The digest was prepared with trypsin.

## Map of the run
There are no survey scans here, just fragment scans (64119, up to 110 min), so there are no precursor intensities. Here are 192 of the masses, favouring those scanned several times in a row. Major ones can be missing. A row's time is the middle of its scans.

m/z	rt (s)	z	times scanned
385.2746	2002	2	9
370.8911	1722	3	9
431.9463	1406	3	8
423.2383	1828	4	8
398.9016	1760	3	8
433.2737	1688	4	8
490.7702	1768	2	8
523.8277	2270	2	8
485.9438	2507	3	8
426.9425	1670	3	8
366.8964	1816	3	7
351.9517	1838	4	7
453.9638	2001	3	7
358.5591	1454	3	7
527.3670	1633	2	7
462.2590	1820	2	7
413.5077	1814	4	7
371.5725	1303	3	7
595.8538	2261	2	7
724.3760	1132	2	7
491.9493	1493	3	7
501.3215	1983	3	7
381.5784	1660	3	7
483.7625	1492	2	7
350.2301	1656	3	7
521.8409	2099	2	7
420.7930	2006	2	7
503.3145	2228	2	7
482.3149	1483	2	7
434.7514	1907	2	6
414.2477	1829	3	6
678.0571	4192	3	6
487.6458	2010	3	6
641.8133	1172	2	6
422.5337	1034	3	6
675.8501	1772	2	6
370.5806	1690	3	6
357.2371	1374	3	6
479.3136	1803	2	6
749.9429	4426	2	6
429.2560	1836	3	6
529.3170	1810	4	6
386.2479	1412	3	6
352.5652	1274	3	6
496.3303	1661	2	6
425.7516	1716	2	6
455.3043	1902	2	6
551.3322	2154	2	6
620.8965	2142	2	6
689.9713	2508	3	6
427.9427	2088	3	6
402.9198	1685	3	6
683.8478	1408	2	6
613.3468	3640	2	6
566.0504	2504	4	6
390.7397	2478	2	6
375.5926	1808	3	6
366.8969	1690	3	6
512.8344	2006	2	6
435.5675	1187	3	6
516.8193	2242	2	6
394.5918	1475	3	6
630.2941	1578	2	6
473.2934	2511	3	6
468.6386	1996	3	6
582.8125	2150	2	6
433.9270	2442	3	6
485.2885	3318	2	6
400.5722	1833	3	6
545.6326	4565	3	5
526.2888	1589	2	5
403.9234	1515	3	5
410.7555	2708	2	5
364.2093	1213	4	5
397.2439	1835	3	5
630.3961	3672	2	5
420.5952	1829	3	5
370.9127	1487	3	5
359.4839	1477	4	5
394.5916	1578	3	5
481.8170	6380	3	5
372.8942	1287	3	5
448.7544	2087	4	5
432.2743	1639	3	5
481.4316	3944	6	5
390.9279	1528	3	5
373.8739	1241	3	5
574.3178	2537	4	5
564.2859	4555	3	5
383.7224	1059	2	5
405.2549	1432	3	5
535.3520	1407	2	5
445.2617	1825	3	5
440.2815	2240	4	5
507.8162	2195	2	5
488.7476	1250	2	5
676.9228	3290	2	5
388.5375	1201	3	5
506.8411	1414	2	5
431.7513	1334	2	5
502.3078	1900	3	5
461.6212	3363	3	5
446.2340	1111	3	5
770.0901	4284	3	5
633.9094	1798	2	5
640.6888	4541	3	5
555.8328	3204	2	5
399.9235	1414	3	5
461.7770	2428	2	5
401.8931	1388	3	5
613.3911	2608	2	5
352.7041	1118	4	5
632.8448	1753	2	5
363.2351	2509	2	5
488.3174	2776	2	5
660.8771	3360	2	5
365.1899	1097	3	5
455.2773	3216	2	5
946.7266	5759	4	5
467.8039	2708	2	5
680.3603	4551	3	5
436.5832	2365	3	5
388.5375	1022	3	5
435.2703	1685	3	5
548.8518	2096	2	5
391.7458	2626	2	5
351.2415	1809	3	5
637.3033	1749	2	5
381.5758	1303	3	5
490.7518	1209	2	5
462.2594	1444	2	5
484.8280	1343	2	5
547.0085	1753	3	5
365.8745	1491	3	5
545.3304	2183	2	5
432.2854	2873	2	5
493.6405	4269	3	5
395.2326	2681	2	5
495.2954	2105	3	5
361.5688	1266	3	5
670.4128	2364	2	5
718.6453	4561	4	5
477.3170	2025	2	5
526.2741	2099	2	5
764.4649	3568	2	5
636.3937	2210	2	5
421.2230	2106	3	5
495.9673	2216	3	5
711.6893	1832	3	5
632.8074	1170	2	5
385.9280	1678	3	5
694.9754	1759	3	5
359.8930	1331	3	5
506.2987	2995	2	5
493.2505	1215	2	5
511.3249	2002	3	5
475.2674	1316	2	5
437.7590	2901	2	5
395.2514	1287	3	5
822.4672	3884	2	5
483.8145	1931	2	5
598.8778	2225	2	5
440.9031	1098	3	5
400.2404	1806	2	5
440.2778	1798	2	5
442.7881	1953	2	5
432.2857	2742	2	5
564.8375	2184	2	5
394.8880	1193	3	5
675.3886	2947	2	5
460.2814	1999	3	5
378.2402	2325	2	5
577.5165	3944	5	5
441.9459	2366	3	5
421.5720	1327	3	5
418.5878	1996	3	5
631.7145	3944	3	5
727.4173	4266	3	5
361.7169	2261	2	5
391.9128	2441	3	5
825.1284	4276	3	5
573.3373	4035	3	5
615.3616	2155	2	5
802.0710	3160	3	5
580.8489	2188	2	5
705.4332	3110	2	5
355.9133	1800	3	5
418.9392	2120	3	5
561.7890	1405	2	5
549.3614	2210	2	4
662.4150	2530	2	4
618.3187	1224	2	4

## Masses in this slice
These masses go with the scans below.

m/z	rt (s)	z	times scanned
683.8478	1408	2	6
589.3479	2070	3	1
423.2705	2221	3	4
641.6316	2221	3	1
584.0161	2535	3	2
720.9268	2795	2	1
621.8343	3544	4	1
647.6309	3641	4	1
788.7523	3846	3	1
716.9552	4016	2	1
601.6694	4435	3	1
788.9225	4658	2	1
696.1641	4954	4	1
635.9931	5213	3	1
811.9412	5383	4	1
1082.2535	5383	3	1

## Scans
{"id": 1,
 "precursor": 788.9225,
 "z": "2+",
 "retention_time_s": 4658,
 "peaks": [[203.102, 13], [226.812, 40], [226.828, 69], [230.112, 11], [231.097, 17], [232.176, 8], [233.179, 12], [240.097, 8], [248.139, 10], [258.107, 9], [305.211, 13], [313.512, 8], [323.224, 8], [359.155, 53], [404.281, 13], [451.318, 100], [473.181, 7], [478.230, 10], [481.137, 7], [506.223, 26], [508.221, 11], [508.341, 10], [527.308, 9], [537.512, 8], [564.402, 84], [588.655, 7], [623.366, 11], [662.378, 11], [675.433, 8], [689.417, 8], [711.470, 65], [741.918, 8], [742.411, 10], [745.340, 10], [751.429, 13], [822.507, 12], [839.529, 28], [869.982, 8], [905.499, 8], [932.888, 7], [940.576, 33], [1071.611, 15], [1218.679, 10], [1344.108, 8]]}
Annotation:
* 451.318 = y1
* 564.402 = y2
* 711.470 = y3
* 839.529 = y4
* 940.576 = y5
* 1071.611 = y6
* 1218.679 = y7
* 231.097 = b2
* 359.155 = b3
* 506.223 = b4
* 822.507 = y4-NH3
* 527.308 = y6-H2O(2+)
* 203.102 = a2
* 478.230 = a4
* 230.112 = int(TQ)
* 240.097 = int(EQ-H2O)
* 258.107 = int(EQ)
* 508.221 = int(QFMT)
* 305.211 = tag ion
Candidates, best first: {"TEQFMTQFLK[TMTpro]": "firm"}

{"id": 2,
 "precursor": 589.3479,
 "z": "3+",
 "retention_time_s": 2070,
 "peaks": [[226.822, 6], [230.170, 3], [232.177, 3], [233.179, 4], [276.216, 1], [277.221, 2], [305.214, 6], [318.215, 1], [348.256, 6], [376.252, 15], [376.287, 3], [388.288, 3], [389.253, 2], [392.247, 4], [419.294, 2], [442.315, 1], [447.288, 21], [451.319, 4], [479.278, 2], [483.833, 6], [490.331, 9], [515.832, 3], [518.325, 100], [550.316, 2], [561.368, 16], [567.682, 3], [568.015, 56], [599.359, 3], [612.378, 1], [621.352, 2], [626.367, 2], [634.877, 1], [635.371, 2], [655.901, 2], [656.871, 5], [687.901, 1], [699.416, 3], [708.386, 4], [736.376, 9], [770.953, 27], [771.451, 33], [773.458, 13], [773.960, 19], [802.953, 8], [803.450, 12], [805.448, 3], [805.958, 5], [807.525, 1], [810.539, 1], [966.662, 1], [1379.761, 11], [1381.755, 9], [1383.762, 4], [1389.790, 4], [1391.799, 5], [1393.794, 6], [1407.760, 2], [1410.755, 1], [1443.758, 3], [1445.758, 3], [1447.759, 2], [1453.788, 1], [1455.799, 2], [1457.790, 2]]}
Annotation:
* 451.319 = y1
* 442.315 = y2(2+)
* 515.832 = y3(2+)
* 687.901 = y7(2+)
* 392.247 = b1
* 479.278 = b2
* 550.316 = b3
* 621.352 = b4
* 736.376 = b5
* 966.662 = y3-CH4SO
* 483.833 = y3-CH4SO(2+)
* 635.371 = y6-H2O(2+)
* 655.901 = y7-CH4SO(2+)
* 708.386 = a5
* 568.015 = prec-CH4SO(3+)
* 305.214 = tag ion
Candidates, best first: {"[TMTpro]-SSAADM[Oxidation]K[TMTpro]K[TMTpro]": "good"}

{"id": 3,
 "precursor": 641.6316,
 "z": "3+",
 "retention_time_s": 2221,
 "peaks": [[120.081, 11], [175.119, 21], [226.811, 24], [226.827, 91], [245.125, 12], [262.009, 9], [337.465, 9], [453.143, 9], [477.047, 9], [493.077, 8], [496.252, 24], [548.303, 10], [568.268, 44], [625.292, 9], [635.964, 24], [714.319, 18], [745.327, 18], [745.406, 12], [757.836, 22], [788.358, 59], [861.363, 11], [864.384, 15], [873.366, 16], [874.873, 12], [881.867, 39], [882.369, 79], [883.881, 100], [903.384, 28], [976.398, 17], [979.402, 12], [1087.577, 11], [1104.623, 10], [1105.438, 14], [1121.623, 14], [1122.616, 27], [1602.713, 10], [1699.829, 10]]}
Annotation:
* 175.119 = y1
* 496.252 = y4
* 625.292 = y5
* 788.358 = y6
* 903.384 = y7
* 1105.438 = y9
* 745.327 = y12(2+)
* 548.303 = b2
* 568.268 = b7(2+)
* 714.319 = b9(2+)
* 757.836 = b10(2+)
* 245.125 = y2-NH3
* 635.964 = prec-NH3(3+)
* 120.081 = imm. F
Candidates, best first: {"[TMTpro]-ENNRSDDYESFSR": "firm"}

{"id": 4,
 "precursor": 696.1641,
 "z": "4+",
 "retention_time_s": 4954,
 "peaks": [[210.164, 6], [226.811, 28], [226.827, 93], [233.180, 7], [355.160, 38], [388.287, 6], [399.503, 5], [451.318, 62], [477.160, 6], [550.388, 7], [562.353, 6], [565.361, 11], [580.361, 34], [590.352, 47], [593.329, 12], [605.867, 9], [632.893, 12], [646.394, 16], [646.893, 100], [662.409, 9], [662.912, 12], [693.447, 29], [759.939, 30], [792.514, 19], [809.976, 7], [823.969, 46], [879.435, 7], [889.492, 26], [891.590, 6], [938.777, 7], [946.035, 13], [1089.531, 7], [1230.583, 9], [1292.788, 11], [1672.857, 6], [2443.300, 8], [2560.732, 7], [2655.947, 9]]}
Annotation:
* 451.318 = y1
* 580.361 = y2
* 693.447 = y3
* 792.514 = y4
* 891.590 = y5
* 590.352 = b5(2+)
* 1292.788 = b6
* 646.893 = b6(2+)
* 759.939 = b8(2+)
* 823.969 = b9(2+)
* 889.492 = b10(2+)
* 946.035 = b11(2+)
* 562.353 = y2-H2O
* 355.160 = int(PEQ)
Candidates, best first: {"[TMTpro]-K[TMTpro]QGEQIPEQMIVVLEK[TMTpro]": "firm"}

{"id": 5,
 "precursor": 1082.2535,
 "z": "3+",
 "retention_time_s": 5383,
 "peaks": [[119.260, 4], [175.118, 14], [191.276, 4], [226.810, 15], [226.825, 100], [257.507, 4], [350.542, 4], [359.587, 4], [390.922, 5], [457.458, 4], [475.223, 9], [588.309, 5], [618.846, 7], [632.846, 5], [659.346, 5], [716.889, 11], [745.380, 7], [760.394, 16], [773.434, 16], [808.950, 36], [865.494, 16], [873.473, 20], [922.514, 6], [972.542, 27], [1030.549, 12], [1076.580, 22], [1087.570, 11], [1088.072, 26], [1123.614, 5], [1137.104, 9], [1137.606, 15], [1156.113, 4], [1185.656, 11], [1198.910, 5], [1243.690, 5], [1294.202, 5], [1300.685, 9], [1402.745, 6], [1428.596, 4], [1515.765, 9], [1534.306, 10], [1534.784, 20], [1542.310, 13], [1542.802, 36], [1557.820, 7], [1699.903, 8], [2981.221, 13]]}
Annotation:
* 175.118 = y1
* 475.223 = y4
* 588.309 = y5
* 659.346 = y6
* 760.394 = y7
* 873.473 = y8
* 972.542 = y9
* 1185.656 = y11
* 1300.685 = y12
* 1515.765 = y14
* 1699.903 = y16
* 632.846 = b8(2+)
* 716.889 = b10(2+)
* 773.434 = b11(2+)
* 808.950 = b12(2+)
* 865.494 = b13(2+)
* 922.514 = b14(2+)
* 1030.549 = b16(2+)
* 1087.570 = b17(2+)
* 1137.104 = b18(2+)
* 1076.580 = prec-NH3(3+)
* 1088.072 = b17(2+) isotope
* 1137.606 = b18(2+) isotope
Candidates, best first: {"[TMTpro]-FETERPSLPAIALNTDNVVLTAIANDR": "firm"}

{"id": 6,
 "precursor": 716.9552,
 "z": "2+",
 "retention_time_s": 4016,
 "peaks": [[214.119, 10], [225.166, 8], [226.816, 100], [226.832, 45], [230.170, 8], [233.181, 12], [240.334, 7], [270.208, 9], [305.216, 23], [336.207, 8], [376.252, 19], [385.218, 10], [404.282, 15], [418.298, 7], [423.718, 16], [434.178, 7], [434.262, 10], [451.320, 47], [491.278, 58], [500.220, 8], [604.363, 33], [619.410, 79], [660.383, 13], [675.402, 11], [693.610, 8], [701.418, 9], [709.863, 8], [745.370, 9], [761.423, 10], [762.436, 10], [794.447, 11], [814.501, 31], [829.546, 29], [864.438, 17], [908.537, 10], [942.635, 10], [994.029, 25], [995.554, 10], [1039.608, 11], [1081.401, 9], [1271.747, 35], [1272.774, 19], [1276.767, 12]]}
Annotation:
* 451.320 = y1
* 619.410 = y3
* 829.546 = y5
* 942.635 = y6
* 376.252 = b1
* 491.278 = b2
* 604.363 = b3
* 701.418 = b4
* 814.501 = b5
* 305.216 = tag ion
Candidates, best first: {"[TMTpro]-ADLPIPAK[TMTpro]": "firm"}

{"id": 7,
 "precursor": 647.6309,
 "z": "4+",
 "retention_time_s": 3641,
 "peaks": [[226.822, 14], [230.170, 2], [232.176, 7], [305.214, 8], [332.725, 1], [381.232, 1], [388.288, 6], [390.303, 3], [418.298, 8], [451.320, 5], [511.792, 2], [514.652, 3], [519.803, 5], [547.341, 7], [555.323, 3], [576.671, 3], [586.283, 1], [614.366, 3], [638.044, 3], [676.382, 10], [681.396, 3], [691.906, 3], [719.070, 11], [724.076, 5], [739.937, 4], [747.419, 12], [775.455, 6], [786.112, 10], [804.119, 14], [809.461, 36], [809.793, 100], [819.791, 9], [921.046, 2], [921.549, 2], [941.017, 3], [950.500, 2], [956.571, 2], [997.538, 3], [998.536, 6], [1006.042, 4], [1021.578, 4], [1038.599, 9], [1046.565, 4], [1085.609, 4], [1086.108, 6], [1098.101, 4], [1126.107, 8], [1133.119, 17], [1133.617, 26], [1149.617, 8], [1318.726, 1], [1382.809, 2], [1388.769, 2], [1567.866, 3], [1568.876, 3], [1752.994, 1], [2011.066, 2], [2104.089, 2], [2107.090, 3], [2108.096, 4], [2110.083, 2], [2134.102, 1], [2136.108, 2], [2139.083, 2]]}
Annotation:
* 451.320 = y1
* 332.725 = y3(2+)
* 1038.599 = y6
* 519.803 = y6(2+)
* 555.323 = y7(2+)
* 514.652 = y8(3+)
* 576.671 = y10(3+)
* 921.046 = y11(2+)
* 614.366 = y11(3+)
* 956.571 = y12(2+)
* 638.044 = y12(3+)
* 1085.609 = y14(2+)
* 724.076 = y14(3+)
* 418.298 = b1
* 547.341 = b2
* 676.382 = b3
* 747.419 = b4
* 1046.565 = b7
* 739.937 = b8(2+)
* 775.455 = b9(2+)
* 381.232 = y4-NH3(2+)
* 1021.578 = y6-NH3
* 390.303 = a1
* 305.214 = tag ion
* 921.549 = y11(2+) isotope
* 1086.108 = y14(2+) isotope
Candidates, best first: {"[TMTpro]-IEEALGEK[TMTpro]APYNGRK[TMTpro]": "firm"}

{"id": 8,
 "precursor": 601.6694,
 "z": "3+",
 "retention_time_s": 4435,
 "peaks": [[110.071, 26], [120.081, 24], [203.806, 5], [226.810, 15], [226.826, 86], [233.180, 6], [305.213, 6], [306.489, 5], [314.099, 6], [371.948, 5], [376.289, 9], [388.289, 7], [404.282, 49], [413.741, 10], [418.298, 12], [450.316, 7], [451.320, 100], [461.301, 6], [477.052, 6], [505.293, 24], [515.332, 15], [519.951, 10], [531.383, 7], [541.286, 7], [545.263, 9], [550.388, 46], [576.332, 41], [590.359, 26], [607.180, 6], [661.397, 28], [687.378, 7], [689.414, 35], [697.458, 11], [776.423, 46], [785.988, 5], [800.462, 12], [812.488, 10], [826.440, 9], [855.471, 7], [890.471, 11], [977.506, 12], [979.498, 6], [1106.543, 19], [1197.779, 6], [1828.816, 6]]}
Annotation:
* 451.320 = y1
* 550.388 = y2
* 697.458 = y3
* 812.488 = y4
* 404.282 = b1
* 590.359 = b2
* 661.397 = b3
* 776.423 = b4
* 890.471 = b5
* 1106.543 = b7
* 505.293 = y6-H2O(2+)
* 376.289 = a1
* 120.081 = imm. F
* 305.213 = tag ion
Candidates, best first: {"[TMTpro]-VWADNTDFVK[TMTpro]": "firm"}

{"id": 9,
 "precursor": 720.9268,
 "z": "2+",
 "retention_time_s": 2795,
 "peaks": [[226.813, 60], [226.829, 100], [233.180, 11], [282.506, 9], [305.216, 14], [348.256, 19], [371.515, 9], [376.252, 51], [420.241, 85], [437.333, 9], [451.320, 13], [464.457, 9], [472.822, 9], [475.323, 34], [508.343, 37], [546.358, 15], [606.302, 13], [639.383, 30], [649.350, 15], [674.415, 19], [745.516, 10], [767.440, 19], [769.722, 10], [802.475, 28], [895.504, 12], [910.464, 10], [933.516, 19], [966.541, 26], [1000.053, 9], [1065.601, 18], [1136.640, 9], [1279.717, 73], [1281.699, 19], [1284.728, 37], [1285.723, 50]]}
Annotation:
* 451.320 = y1
* 508.343 = y2
* 639.383 = y3
* 767.440 = y4
* 895.504 = y5
* 966.541 = y6
* 1065.601 = y7
* 376.252 = b1
* 475.323 = b2
* 546.358 = b3
* 674.415 = b4
* 802.475 = b5
* 933.516 = b6
* 348.256 = a1
* 305.216 = tag ion
Candidates, best first: {"[TMTpro]-AVAQQMGK[TMTpro]": "firm"}

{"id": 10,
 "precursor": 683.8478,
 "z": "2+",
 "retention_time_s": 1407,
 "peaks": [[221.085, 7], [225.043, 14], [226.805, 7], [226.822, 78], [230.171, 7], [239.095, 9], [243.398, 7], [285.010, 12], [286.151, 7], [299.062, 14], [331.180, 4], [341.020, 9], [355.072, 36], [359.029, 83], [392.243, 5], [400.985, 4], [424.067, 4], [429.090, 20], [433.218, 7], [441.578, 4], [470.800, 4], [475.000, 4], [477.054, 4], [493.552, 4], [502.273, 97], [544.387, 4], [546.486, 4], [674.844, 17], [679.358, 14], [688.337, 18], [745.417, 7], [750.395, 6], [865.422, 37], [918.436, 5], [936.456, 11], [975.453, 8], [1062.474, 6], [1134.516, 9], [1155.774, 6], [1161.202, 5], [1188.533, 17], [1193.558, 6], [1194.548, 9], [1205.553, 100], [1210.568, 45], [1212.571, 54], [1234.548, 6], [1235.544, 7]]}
Annotation:
* 502.273 = y5
* 688.337 = y7
* 918.436 = y9
* 975.453 = y10
* 392.243 = b1
* 679.358 = b4
* 750.395 = b5
* 865.422 = b6
* 936.456 = b7
* 286.151 = y3-NH3
* 674.844 = prec-H2O(2+)
Candidates, best first: {"[TMTpro]-SGTEADAQAGR": "firm"}

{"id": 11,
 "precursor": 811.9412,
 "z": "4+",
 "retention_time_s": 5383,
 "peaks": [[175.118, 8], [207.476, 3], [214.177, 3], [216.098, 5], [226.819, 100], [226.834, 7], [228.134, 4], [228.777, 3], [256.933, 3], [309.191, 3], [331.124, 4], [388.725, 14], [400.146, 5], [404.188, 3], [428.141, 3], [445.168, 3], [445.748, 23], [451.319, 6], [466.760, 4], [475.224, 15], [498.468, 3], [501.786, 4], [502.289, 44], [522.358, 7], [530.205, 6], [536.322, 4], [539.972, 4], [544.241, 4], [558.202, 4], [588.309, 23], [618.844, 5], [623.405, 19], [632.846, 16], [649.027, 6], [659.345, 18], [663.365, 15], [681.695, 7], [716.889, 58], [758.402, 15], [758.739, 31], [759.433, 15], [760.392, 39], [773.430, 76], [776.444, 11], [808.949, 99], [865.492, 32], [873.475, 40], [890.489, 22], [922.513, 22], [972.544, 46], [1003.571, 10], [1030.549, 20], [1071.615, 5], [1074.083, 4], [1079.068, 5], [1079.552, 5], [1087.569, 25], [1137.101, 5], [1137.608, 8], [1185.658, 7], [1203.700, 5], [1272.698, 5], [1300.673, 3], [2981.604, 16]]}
Same neutral mass as scan 5, at another charge and at about the same time. Recurring here: scan 5's y4, y5, y6, y7, y8, y9, y11 and y12.
Annotation:
* 175.118 = y1
* 404.188 = y3
* 475.224 = y4
* 588.309 = y5
* 659.345 = y6
* 760.392 = y7
* 873.475 = y8
* 972.544 = y9
* 1071.615 = y10
* 1185.658 = y11
* 1300.673 = y12
* 632.846 = b8(2+)
* 716.889 = b10(2+)
* 773.430 = b11(2+)
* 808.949 = b12(2+)
* 865.492 = b13(2+)
* 922.513 = b14(2+)
* 1030.549 = b16(2+)
* 1087.569 = b17(2+)
* 1137.101 = b18(2+)
* 216.098 = int(NT)
* 228.134 = int(LN)
* 331.124 = int(NTD)
* 445.168 = int(NTDN)
* 1137.608 = b18(2+) isotope
Candidates, best first: {"[TMTpro]-FETERPSLPAIALNTDNVVLTAIANDR": "firm"}

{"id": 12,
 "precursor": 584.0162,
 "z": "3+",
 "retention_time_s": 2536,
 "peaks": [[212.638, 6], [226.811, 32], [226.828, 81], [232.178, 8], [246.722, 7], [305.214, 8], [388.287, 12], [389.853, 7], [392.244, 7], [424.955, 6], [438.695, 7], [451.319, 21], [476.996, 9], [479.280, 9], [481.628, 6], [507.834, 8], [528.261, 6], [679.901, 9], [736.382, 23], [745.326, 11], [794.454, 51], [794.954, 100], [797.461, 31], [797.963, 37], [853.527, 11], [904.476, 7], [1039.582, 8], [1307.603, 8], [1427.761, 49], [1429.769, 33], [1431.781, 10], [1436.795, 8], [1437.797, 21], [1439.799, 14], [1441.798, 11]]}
Relative to scan 2, this peptide measures about 16.00 Da lighter. The peaks in common include scan 2's b1, b2, b5 and y1. Shifted by that mass, divided by the ion's charge: that scan's y3(2+) to 507.834, y7(2+) to 679.901.
Annotation:
* 451.319 = y1
* 507.834 = y3(2+)
* 679.901 = y7(2+)
* 392.244 = b1
* 479.280 = b2
* 736.382 = b5
* 305.214 = tag ion
Candidates, best first: {"[TMTpro]-SSAADMK[TMTpro]K[TMTpro]": "good"}

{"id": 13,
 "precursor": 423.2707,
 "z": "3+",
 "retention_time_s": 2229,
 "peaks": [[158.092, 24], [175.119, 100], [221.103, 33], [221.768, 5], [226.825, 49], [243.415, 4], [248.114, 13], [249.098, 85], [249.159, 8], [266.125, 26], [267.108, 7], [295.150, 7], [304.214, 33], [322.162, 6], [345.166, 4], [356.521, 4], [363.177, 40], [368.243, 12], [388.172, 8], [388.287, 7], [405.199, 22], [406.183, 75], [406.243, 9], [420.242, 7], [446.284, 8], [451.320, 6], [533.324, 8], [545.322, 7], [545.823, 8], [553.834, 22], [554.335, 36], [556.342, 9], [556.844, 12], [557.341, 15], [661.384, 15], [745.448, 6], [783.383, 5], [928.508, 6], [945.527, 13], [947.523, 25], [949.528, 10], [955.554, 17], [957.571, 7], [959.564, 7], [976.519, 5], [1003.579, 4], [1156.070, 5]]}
Annotation: no assignments
Candidates, best first: unassigned

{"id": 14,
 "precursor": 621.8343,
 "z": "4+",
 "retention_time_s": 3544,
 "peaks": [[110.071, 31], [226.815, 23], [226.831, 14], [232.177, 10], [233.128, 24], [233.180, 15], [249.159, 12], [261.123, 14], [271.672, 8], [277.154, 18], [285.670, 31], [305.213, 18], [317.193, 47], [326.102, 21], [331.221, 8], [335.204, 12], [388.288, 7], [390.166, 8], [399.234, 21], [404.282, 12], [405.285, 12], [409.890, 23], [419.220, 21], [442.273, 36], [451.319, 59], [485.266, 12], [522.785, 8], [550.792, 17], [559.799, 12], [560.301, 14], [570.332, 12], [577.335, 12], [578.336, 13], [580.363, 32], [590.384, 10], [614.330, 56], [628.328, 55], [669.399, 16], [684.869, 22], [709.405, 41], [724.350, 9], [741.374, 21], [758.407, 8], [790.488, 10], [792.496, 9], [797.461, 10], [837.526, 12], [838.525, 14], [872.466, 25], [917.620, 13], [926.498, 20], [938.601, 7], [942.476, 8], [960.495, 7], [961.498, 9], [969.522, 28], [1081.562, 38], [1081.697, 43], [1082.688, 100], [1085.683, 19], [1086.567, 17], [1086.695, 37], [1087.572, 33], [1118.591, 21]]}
Annotation:
* 451.319 = y1
* 580.363 = y2
* 709.405 = y3
* 872.466 = y4
* 969.522 = y5
* 485.266 = y5(2+)
* 442.273 = b1
* 570.332 = b2
* 285.670 = b2(2+)
* 669.399 = b3
* 335.204 = b3(2+)
* 797.461 = b4
* 399.234 = b4(2+)
* 1118.591 = b7
* 559.799 = b7(2+)
* 628.328 = b8(2+)
* 419.220 = b8(3+)
* 684.869 = b9(2+)
* 758.407 = b10(2+)
* 277.154 = b2-NH3(2+)
* 550.792 = b7-H2O(2+)
* 233.128 = int(PY-CO)
* 261.123 = int(PY)
* 390.166 = int(PYE)
* 110.071 = imm. H
* 305.213 = tag ion
* 560.301 = b7(2+) isotope
Candidates, best first: {"[TMTpro]-HQVQYTGHLFPYEEK[TMTpro]": "firm"}

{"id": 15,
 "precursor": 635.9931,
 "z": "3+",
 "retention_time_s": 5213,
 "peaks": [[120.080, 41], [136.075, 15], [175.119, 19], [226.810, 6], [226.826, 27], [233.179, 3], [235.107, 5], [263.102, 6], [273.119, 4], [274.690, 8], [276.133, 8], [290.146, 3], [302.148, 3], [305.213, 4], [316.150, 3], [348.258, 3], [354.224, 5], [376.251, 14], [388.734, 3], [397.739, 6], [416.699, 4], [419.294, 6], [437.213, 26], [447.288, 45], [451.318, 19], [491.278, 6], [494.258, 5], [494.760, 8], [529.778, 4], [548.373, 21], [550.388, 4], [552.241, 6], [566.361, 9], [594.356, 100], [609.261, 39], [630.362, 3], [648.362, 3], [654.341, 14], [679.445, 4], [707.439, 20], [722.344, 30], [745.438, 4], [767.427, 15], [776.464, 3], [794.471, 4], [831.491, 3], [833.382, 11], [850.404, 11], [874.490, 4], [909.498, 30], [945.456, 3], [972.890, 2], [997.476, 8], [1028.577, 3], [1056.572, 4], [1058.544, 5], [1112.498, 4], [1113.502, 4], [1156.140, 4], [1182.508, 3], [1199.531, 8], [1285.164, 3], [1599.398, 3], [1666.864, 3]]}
Annotation:
* 175.119 = y1
* 290.146 = y2
* 437.213 = y3
* 552.241 = y4
* 609.261 = y5
* 722.344 = y6
* 850.404 = y7
* 997.476 = y8
* 1112.498 = y9
* 1199.531 = y10
* 376.251 = b1
* 447.288 = b2
* 594.356 = b3
* 707.439 = b4
* 794.471 = b5
* 909.498 = b6
* 1056.572 = b7
* 273.119 = y2-NH3
* 833.382 = y7-NH3
* 416.699 = y7-H2O(2+)
* 1182.508 = y10-NH3
* 776.464 = b5-H2O
* 348.258 = a1
* 419.294 = a2
* 566.361 = a3
* 679.445 = a4
* 1028.577 = a7
* 235.107 = int(DF-CO)
* 263.102 = int(DF)
* 276.133 = int(FQ)
* 316.150 = int(ISD)
* 120.080 = imm. F
* 305.213 = tag ion
* 1113.502 = y9 isotope
Candidates, best first: {"[TMTpro]-AAFISDFQLGDFDR": "firm"}

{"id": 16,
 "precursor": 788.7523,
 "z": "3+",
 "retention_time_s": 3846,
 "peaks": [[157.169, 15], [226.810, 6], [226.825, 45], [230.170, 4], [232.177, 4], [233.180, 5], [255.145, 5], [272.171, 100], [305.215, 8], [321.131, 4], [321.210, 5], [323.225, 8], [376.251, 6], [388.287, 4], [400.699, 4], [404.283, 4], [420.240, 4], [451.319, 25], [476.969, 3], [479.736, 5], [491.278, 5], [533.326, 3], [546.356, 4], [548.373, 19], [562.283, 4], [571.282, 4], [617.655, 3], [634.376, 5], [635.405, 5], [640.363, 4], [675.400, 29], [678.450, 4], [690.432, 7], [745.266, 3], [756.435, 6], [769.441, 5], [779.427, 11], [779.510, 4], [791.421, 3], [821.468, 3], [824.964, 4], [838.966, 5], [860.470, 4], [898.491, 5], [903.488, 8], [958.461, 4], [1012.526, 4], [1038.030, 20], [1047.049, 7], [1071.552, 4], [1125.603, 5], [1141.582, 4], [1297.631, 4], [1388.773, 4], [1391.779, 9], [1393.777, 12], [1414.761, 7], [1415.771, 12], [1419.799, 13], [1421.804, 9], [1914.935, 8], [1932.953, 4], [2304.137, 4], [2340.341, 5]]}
Annotation:
* 451.319 = y1
* 548.373 = y2
* 635.405 = y3
* 821.468 = y5
* 376.251 = b1
* 640.363 = b3
* 958.461 = b6
* 1071.552 = b7
* 305.215 = tag ion
Candidates, best first: {"[TMTpro]-ATYC[Carbamidomethyl]GTLSLQ[Deamidated]AADASPK[TMTpro] with an M+1 precursor": "good"}

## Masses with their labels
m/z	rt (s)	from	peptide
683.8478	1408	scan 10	[TMTpro]-SGTEADAQAGR
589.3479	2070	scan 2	[TMTpro]-SSAADM[Oxidation]K[TMTpro]K[TMTpro]
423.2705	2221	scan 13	not assigned
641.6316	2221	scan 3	[TMTpro]-ENNRSDDYESFSR
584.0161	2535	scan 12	[TMTpro]-SSAADMK[TMTpro]K[TMTpro]
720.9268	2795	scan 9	[TMTpro]-AVAQQMGK[TMTpro]
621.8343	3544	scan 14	[TMTpro]-HQVQYTGHLFPYEEK[TMTpro]
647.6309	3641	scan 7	[TMTpro]-IEEALGEK[TMTpro]APYNGRK[TMTpro]
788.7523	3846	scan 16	[TMTpro]-ATYC[Carbamidomethyl]GTLSLQ[Deamidated]AADASPK[TMTpro] with an M+1 precursor
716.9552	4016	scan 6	[TMTpro]-ADLPIPAK[TMTpro]
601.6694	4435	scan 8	[TMTpro]-VWADNTDFVK[TMTpro]
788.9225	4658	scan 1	TEQFMTQFLK[TMTpro]
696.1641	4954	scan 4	[TMTpro]-K[TMTpro]QGEQIPEQMIVVLEK[TMTpro]
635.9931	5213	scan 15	[TMTpro]-AAFISDFQLGDFDR
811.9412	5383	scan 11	[TMTpro]-FETERPSLPAIALNTDNVVLTAIANDR
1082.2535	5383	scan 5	[TMTpro]-FETERPSLPAIALNTDNVVLTAIANDR